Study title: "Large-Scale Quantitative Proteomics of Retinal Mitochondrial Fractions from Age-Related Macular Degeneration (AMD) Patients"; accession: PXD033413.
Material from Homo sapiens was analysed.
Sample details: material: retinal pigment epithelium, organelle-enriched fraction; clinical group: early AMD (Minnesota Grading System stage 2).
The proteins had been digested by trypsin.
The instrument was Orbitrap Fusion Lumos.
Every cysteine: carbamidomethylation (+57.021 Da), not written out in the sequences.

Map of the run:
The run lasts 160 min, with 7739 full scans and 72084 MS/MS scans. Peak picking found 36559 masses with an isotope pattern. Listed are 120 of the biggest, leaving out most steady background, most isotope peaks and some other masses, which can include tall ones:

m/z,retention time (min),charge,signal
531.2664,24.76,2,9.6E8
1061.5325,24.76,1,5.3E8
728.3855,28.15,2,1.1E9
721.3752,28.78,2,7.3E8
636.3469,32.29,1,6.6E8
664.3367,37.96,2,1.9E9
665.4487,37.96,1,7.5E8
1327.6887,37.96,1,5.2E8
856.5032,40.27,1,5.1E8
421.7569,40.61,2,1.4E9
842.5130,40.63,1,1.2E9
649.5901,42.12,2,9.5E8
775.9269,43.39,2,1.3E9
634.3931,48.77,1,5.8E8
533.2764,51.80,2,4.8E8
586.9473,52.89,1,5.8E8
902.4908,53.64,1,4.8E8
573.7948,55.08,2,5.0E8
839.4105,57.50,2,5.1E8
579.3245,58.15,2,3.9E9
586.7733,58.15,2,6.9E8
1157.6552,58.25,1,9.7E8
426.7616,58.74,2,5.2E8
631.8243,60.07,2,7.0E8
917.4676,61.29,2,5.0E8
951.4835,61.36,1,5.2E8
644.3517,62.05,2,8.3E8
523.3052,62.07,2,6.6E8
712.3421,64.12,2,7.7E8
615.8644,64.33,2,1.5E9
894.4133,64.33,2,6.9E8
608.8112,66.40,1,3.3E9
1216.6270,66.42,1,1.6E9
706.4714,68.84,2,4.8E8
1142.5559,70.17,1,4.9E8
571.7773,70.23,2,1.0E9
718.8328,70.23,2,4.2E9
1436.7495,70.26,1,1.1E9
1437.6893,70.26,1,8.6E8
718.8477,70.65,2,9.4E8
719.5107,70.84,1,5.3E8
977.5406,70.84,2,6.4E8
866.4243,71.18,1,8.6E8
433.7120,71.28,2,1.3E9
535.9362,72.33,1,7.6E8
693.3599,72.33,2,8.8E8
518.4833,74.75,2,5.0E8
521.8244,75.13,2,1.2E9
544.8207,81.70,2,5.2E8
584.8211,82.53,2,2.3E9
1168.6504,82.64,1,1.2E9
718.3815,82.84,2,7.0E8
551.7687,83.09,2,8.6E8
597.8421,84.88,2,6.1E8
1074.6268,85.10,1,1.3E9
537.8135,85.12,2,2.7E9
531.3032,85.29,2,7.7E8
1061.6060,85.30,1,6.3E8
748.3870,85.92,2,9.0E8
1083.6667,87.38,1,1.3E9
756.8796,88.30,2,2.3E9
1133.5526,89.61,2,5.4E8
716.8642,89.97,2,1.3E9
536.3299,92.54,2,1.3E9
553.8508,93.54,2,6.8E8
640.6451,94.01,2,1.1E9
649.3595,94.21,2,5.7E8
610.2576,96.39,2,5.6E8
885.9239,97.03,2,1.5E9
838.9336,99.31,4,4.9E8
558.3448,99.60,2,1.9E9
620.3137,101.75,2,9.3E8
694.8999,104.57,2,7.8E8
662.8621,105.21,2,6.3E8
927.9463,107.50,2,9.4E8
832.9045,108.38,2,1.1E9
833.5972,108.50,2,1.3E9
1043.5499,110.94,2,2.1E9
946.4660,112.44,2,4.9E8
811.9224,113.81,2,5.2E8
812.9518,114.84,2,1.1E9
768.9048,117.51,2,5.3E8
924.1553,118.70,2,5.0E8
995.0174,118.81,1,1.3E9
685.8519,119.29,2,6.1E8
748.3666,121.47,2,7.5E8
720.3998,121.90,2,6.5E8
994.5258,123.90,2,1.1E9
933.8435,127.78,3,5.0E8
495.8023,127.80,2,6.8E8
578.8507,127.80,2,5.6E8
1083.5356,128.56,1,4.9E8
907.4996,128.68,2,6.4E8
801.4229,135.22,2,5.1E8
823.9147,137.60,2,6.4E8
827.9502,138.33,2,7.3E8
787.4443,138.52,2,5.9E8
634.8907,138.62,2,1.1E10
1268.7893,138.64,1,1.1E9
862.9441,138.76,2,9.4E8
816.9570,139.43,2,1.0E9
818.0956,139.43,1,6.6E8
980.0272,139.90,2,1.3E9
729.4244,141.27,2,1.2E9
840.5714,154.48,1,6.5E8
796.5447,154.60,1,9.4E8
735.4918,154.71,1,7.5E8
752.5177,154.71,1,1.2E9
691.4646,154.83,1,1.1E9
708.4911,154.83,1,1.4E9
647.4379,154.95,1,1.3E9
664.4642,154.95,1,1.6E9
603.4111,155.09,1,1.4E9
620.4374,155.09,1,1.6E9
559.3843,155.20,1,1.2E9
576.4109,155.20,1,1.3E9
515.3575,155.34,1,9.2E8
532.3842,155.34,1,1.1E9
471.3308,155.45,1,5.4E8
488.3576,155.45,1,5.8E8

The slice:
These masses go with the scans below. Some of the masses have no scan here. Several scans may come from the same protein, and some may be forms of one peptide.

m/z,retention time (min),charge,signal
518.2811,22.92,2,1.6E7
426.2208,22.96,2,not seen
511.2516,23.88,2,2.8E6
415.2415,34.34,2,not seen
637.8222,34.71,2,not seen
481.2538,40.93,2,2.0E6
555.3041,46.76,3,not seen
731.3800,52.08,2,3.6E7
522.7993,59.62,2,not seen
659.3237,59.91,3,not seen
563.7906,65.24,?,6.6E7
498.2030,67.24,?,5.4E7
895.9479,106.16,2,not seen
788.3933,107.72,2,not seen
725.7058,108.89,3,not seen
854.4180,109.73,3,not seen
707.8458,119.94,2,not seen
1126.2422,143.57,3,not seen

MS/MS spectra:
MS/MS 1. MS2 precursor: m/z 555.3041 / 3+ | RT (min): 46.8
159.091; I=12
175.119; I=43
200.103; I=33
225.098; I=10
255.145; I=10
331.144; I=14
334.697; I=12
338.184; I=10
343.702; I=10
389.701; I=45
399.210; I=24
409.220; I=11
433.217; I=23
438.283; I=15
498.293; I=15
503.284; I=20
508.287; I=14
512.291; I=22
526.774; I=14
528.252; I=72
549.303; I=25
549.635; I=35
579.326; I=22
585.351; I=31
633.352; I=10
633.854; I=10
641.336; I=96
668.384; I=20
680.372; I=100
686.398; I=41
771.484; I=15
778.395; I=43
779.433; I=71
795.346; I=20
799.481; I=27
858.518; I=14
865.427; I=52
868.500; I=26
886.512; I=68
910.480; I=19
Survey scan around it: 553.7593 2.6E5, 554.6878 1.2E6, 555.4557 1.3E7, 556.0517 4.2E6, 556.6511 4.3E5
Leading candidate: RLPAFTLSHLESHR (prob. 99%)
Source protein: BOS complex subunit NCLN (NCLN, Q969V3)
Annotation: 175.119 y(1), 399.210 y(3), 528.252 y(4), 641.336 y(5), 778.395 y(6), 389.701 y(6)++, 865.427 y(7), 433.217 y(7)++, 438.283 b(4), 585.351 b(5), 686.398 b(6), 343.702 b(6)++, 799.481 b(7), 886.512 b(8), 512.291 b(9)++, 633.352 b(11)++, 668.384 b(6)-H2O, 334.697 b(6)-H2O++, 868.500 b(8)-H2O, 503.284 b(9)-H2O++, 771.484 a(7), 858.518 a(8), 549.303 p-H2O+++, 549.635 p-NH3+++, 225.098 internal SH, 633.854 b(11)++ isotope
Likely interfering peptide: GAAMVTAVAYR, 2+, precursor 555.29. Ions: 200.103 b(3), 331.144 b(4), 338.184 y(2), 409.220 y(3), 508.287 y(4), 579.326 y(5), 680.372 y(6), 910.480 y(8)

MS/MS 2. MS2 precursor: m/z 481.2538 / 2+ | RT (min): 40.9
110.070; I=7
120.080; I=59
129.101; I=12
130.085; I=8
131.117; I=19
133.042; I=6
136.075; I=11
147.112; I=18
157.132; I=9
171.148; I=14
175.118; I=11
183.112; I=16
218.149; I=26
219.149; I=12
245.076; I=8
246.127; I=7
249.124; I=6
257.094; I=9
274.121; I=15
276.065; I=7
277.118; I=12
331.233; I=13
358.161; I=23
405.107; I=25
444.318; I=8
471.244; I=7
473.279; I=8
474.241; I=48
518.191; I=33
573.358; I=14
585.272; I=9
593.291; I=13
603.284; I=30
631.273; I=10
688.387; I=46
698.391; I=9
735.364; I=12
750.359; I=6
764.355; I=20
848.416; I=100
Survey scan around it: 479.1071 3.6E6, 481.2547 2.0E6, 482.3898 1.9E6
Leading candidate: ICDELIAK (prob. 99%)
Source protein: Transforming acidic coiled-coil-containing protein 1 (TACC1, O75410) (or a close relative)
Annotation: 147.112 y(1), 218.149 y(2), 331.233 y(3), 444.318 y(4), 573.358 y(5), 688.387 y(6), 848.416 y(7), 274.121 b(2), 518.191 b(4), 631.273 b(5), 129.101 y(1)-H2O, 130.085 y(1)-NH3, 246.127 a(2), 245.076 internal DE, 276.065 internal CD, 358.161 internal DEL, 405.107 internal CDE, 471.244 internal DELI, 133.042 imm(C(cam))

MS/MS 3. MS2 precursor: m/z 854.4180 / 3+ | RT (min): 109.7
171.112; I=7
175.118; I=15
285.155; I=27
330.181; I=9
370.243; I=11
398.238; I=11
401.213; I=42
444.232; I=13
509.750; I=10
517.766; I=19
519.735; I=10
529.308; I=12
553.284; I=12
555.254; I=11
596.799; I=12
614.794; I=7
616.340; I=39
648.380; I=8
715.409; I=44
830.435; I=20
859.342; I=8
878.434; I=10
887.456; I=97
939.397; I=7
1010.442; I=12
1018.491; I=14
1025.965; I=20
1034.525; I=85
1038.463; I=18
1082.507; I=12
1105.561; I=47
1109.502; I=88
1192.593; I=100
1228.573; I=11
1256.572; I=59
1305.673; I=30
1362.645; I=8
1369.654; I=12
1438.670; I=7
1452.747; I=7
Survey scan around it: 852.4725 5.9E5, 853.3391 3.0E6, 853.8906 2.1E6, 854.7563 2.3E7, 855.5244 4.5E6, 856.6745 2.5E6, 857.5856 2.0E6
Leading candidate: VANILHDDCAFLSAFGDVSKPER (prob. 99%)
Source protein: Endoplasmic reticulum resident protein 44 (ERP44, Q9BS26)
Annotation: 175.118 y(1), 401.213 y(3), 529.308 y(4), 616.340 y(5), 715.409 y(6), 830.435 y(7), 887.456 y(8), 444.232 y(8)++, 1034.525 y(9), 517.766 y(9)++, 1105.561 y(10), 553.284 y(10)++, 1192.593 y(11), 596.799 y(11)++, 1305.673 y(12), 1452.747 y(13), 1025.965 y(18)++, 1082.507 y(19)++, 171.112 b(2), 285.155 b(3), 398.238 b(4), 648.380 b(6), 878.434 b(8), 1038.463 b(9), 519.735 b(9)++, 1109.502 b(10), 555.254 b(10)++, 1256.572 b(11), 1369.654 b(12), 1438.670 b(13)-H2O, 370.243 a(4), 1228.573 a(11)

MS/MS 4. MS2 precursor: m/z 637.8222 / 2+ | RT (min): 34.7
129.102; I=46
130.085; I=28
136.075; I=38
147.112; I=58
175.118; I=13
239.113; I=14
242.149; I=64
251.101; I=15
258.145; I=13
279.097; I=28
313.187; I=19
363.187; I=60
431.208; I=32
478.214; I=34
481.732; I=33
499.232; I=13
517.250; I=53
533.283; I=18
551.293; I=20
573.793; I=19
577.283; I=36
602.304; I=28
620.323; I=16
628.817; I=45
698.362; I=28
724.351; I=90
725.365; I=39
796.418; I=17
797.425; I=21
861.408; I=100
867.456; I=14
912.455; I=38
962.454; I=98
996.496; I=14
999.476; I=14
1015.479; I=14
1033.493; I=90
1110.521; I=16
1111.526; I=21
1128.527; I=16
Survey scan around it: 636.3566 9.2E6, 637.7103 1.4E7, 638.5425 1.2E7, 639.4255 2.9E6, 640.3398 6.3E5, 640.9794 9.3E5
Leading candidate: AGIATHFVDSEK (prob. 99%)
Source protein: 3-hydroxyisobutyryl-CoA hydrolase, mitochondrial (HIBCH, Q6NVY1)
Annotation: 147.112 y(1), 363.187 y(3), 478.214 y(4), 577.283 y(5), 724.351 y(6), 861.408 y(7), 431.208 y(7)++, 962.454 y(8), 481.732 y(8)++, 1033.493 y(9), 517.250 y(9)++, 573.793 y(10)++, 602.304 y(11)++, 242.149 b(3), 313.187 b(4), 551.293 b(6), 698.362 b(7), 797.425 b(8), 912.455 b(9), 1128.527 b(11), 129.102 y(1)-H2O, 130.085 y(1)-NH3, 258.145 y(2)-H2O, 1015.479 y(9)-H2O, 533.283 b(6)-H2O, 1110.521 b(11)-H2O, 628.817 p-H2O++, 239.113 internal TH, 499.232 internal HFVD, 1111.526 b(11)-H2O isotope

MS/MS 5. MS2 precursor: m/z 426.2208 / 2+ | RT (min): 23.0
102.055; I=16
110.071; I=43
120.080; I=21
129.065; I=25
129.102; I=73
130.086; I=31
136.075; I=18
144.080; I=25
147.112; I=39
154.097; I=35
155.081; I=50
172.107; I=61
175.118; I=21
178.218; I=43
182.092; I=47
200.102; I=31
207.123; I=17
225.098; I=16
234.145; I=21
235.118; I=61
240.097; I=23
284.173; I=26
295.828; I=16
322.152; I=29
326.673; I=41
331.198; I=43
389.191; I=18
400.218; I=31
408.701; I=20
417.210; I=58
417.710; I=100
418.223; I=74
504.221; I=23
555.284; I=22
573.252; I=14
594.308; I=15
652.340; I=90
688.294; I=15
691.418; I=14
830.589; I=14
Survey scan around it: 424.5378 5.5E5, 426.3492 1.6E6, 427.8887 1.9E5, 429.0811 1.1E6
Leading candidate: QAPHSPSK (prob. 99%)
Source protein: Pre-B-cell leukemia transcription factor-interacting protein 1 (PBXIP1, Q96AQ6)
Annotation: 147.112 y(1), 234.145 y(2), 331.198 y(3), 418.223 y(4), 555.284 y(5), 652.340 y(6), 326.673 y(6)++, 200.102 b(2), 129.102 y(1)-H2O, 130.086 y(1)-NH3, 400.218 y(4)-H2O, 182.092 b(2)-H2O, 504.221 b(5)-NH3, 688.294 b(7)-NH3, 172.107 a(2), 417.210 p-H2O++, 417.710 p-NH3++, 207.123 internal PH-CO, 225.098 internal HS, 235.118 internal PH, 322.152 internal PHS, 110.071 imm(H)

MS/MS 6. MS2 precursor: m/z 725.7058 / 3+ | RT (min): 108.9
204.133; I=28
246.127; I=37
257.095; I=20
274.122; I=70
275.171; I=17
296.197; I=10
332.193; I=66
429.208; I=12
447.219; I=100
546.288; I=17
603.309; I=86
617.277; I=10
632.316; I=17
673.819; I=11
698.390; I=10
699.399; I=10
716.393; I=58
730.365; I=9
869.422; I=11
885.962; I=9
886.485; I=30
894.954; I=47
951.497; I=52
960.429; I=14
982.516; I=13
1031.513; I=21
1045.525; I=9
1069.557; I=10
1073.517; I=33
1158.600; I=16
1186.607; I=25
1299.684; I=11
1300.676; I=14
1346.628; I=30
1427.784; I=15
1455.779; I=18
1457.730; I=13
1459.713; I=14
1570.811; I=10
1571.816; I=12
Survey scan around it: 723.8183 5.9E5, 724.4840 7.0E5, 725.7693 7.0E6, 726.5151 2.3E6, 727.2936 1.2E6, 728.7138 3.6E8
Leading candidate: LCLGVRPGECFGLLGVN[Deamidated]GAGK (prob. 99%)
Source protein: ATP-binding cassette sub-family A member 2 (ABCA2, Q9BZC7)
Annotation: 204.133 y(2), 275.171 y(3), 332.193 y(4), 447.219 y(5), 546.288 y(6), 603.309 y(7), 716.393 y(8), 894.954 y(18)++, 951.497 y(19)++, 1031.513 y(20)++, 274.122 b(2), 699.399 b(6), 982.516 b(9), 1346.628 b(12), 673.819 b(12)++, 1459.713 b(13), 730.365 b(13)++, 246.127 a(2)

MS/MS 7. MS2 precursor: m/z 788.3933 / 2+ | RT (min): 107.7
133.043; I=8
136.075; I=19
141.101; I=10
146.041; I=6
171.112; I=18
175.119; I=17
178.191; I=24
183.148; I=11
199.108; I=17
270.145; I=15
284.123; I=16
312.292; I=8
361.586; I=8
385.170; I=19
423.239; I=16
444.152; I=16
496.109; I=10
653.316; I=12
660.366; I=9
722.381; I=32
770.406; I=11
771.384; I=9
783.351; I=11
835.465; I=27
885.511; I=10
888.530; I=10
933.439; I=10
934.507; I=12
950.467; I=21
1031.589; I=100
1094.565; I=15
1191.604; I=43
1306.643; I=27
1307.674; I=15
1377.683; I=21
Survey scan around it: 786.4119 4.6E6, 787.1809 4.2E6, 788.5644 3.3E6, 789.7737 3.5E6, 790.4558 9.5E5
Leading candidate: none found

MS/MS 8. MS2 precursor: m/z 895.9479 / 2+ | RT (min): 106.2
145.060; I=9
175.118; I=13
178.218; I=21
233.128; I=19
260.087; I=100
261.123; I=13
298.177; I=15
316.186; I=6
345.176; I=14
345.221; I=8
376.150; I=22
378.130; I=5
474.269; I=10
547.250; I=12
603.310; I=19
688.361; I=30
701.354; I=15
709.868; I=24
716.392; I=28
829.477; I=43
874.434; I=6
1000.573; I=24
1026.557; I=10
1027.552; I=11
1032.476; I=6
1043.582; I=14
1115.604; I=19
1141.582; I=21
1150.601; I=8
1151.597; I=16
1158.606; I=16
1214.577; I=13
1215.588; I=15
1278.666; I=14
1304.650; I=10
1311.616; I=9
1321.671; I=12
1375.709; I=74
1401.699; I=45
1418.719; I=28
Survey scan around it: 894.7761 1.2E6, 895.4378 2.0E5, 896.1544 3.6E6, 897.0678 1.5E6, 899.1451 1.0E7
Leading candidate: SGDLPYDGR[Deamidated]LLEEAVR (prob. 90%)
Source protein: Lipolysis-stimulated lipoprotein receptor (LSR, Q86X29)
Annotation: 175.118 y(1), 345.221 y(3), 474.269 y(4), 603.310 y(5), 716.392 y(6), 829.477 y(7), 1043.582 y(9), 1158.606 y(10), 1321.671 y(11), 1418.719 y(12), 709.868 y(12)++, 145.060 b(2), 260.087 b(3), 1026.557 y(9)-NH3, 1141.582 y(10)-NH3, 1304.650 y(11)-NH3, 1401.699 y(12)-NH3, 701.354 y(12)-NH3++, 233.128 internal PY-CO, 261.123 internal PY, 376.150 internal PYD

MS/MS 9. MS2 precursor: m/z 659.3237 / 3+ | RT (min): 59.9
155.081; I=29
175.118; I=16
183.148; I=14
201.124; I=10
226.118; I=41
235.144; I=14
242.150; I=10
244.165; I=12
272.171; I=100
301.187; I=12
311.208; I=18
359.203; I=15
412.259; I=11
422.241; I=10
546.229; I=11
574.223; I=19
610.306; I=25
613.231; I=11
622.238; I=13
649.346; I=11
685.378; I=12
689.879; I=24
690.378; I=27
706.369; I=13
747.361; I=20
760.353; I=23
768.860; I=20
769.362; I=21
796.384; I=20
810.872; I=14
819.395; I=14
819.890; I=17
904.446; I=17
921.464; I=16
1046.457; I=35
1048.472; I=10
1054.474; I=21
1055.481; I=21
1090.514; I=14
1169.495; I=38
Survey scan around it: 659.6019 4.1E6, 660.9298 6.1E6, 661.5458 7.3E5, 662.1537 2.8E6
Leading candidate: GPALTPIR[Deamidated]DEEWGGHSPR (prob. 90%)
Source protein: Lipolysis-stimulated lipoprotein receptor (LSR, Q86X29)
Annotation: 175.118 y(1), 272.171 y(2), 359.203 y(3), 610.306 y(6), 796.384 y(7), 1054.474 y(9), 1169.495 y(10), 768.860 y(13)++, 819.395 y(14)++, 155.081 b(2), 226.118 b(3), 760.353 y(13)-NH3++, 810.872 y(14)-NH3++, 422.241 b(5)-H2O, 769.362 y(13)++ isotope, 819.890 y(14)++ isotope, 1055.481 y(9) isotope

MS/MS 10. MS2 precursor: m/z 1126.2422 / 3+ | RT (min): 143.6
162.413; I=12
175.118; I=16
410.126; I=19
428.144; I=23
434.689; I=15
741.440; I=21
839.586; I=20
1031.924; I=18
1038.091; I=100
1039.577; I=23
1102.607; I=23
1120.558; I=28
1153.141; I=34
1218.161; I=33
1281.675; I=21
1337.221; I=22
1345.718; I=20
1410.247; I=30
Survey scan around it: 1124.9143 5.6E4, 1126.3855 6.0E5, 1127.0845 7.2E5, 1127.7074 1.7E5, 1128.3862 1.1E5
Leading candidate: QSDNLEQQETEPPSALQSPLGCLLSLLRPR (prob. 90%)
Source protein: ATP-binding cassette sub-family A member 2 (ABCA2, Q9BZC7)
Annotation: 175.118 y(1), 741.440 y(13)++, 1038.091 y(19)++, 1102.607 y(20)++, 1153.141 y(21)++, 1281.675 y(23)++, 1345.718 y(24)++, 1410.247 y(25)++, 1337.221 y(24)-NH3++, 428.144 b(4)-NH3, 1120.558 p-NH3+++

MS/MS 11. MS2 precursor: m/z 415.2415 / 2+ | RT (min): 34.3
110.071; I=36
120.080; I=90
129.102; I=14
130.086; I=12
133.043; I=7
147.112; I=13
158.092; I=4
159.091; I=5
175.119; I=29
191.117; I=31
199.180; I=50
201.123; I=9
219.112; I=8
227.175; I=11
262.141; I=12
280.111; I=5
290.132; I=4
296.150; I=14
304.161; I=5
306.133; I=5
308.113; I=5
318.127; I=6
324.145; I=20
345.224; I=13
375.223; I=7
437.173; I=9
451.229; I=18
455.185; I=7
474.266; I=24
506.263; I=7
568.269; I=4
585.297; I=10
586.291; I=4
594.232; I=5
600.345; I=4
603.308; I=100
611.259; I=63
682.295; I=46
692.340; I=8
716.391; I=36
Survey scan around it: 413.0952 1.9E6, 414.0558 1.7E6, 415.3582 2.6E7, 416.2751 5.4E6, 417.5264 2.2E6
Compared with scan 8, this peptide measures about 961.41 Da lighter. The peaks in common include scan 8's y(1), y(3), y(4), y(5) and y(6).
Leading candidate: LLEEAVR (prob. 99%)
Source protein: Lipolysis-stimulated lipoprotein receptor (LSR, Q86X29) (or a close relative)
Annotation: 175.119 y(1), 345.224 y(3), 474.266 y(4), 603.308 y(5), 716.391 y(6), 227.175 b(2), 158.092 y(1)-NH3, 585.297 y(5)-H2O, 199.180 a(2)

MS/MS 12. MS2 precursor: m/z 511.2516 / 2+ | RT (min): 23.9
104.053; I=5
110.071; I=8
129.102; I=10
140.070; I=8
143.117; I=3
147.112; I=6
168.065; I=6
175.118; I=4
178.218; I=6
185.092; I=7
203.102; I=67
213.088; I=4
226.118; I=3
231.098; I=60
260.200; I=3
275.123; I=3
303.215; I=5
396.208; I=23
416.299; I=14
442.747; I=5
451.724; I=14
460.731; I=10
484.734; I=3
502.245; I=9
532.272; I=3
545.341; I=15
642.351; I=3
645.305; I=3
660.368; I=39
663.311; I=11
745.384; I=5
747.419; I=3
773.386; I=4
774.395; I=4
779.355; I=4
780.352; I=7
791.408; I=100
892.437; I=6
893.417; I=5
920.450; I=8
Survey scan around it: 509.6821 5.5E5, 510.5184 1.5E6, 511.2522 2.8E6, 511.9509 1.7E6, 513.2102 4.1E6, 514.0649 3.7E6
Leading candidate: TEMDEIRK (prob. 99%)
Source protein: ATP-binding cassette sub-family A member 2 (ABCA2, Q9BZC7)
Annotation: 147.112 y(1), 303.215 y(2), 416.299 y(3), 545.341 y(4), 660.368 y(5), 791.408 y(6), 396.208 y(6)++, 920.450 y(7), 460.731 y(7)++, 231.098 b(2), 129.102 y(1)-H2O, 642.351 y(5)-H2O, 451.724 y(7)-H2O++, 213.088 b(2)-H2O, 203.102 a(2), 502.245 p-H2O++, 104.053 imm(M)

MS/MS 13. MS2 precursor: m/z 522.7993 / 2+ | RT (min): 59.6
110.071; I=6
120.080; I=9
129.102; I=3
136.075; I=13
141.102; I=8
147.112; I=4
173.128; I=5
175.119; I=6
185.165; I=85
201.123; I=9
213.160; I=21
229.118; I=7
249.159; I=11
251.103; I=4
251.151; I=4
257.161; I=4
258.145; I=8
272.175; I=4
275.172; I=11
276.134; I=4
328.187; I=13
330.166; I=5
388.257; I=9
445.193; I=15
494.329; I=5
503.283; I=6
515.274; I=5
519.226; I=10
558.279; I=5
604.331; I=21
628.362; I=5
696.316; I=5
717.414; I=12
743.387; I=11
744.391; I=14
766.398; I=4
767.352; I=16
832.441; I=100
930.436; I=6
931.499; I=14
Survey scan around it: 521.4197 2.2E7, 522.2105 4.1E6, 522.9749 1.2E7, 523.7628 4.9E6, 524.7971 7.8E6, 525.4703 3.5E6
Leading candidate: LVDITDIQK (prob. 99%)
Source protein: GRAM domain-containing protein 4 (GRAMD4, Q6IC98)
Annotation: 147.112 y(1), 275.172 y(2), 388.257 y(3), 503.283 y(4), 604.331 y(5), 717.414 y(6), 832.441 y(7), 213.160 b(2), 328.187 b(3), 129.102 y(1)-H2O, 257.161 y(2)-H2O, 258.145 y(2)-NH3, 185.165 a(2), 201.123 internal DI-CO, 229.118 internal DI, 330.166 internal DIT, 445.193 internal DITD

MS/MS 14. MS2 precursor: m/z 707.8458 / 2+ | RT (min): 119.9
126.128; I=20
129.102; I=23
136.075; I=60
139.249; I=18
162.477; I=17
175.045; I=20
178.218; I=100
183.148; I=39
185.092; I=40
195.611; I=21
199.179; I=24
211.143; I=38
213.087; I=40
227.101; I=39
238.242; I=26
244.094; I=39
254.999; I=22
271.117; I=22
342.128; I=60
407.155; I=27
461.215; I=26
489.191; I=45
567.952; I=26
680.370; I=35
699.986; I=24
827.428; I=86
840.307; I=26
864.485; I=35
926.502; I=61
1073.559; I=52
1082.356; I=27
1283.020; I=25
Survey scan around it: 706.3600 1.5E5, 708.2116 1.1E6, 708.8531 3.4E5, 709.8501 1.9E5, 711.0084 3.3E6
Leading candidate: unidentified

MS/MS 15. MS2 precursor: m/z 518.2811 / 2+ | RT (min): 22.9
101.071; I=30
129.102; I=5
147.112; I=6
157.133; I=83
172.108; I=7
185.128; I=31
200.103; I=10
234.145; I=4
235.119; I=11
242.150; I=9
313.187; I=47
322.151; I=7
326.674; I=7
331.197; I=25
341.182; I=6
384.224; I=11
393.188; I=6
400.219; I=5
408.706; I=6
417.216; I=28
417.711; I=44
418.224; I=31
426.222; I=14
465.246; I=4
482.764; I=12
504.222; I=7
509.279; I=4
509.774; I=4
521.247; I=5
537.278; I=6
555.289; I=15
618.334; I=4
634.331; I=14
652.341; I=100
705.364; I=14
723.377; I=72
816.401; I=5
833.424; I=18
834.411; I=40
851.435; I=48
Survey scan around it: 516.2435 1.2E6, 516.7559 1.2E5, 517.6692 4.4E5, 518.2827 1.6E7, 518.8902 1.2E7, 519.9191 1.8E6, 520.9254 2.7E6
Relative to scan 5, this peptide measures about 184.12 Da heavier. Shared peaks include that scan's y(1), y(2), y(3), y(5), y(6) and y(6)++. Shifted by that mass: that scan's b(2) to 384.224 (b(4) here).
Leading candidate: ALQAPHSPSK (prob. 99%)
Source protein: Pre-B-cell leukemia transcription factor-interacting protein 1 (PBXIP1, Q96AQ6)
Annotation: 147.112 y(1), 234.145 y(2), 331.197 y(3), 555.289 y(5), 652.341 y(6), 326.674 y(6)++, 723.377 y(7), 851.435 y(8), 426.222 y(8)++, 482.764 y(9)++, 185.128 b(2), 313.187 b(3), 384.224 b(4), 618.334 b(6), 705.364 b(7), 129.102 y(1)-H2O, 400.219 y(4)-H2O, 537.278 y(5)-H2O, 634.331 y(6)-H2O, 833.424 y(8)-H2O, 834.411 y(8)-NH3, 417.216 y(8)-H2O++, 417.711 y(8)-NH3++, 157.133 a(2), 509.279 p-H2O++, 509.774 p-NH3++, 172.108 internal QA-CO, 200.103 internal QA, 235.119 internal PH, 242.150 internal LQ, 322.151 internal PHS, 393.188 internal APHS, 101.071 imm(Q)

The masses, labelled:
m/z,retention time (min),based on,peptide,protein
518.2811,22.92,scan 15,ALQAPHSPSK,PBXIP1
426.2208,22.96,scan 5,QAPHSPSK,PBXIP1
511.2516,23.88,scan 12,TEMDEIRK,ABCA2
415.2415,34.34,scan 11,LLEEAVR,LSR (or a close relative)
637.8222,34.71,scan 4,AGIATHFVDSEK,HIBCH
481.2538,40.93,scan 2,ICDELIAK,TACC1 (or a close relative)
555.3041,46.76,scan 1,RLPAFTLSHLESHR,NCLN
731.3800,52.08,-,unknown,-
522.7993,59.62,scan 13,LVDITDIQK,GRAMD4
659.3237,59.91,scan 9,GPALTPIR[Deamidated]DEEWGGHSPR,LSR
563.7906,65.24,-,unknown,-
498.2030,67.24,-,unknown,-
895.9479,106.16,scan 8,SGDLPYDGR[Deamidated]LLEEAVR,LSR
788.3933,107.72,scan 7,unknown,-
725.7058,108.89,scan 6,LCLGVRPGECFGLLGVN[Deamidated]GAGK,ABCA2
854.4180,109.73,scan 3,VANILHDDCAFLSAFGDVSKPER,ERP44
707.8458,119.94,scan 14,unknown,-
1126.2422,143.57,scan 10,QSDNLEQQETEPPSALQSPLGCLLSLLRPR,ABCA2

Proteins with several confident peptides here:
- Scans 5 and 15: 2 peptides of Pre-B-cell leukemia transcription factor-interacting protein 1 (PBXIP1, Q96AQ6). These scans cover residues 37-46 of its 731 residues.
- Scans 6, 10 and 12: 3 peptides of ATP-binding cassette sub-family A member 2 (ABCA2, Q9BZC7). These scans cover residues 1057-1064, 2073-2093 and 2364-2393 of its 2435 residues.
- Scans 8, 9 and 11: 3 peptides of Lipolysis-stimulated lipoprotein receptor (LSR, Q86X29). These scans cover residues 449-466 and 581-596 of its 649 residues. 1 of the peptides could also come from a close relative.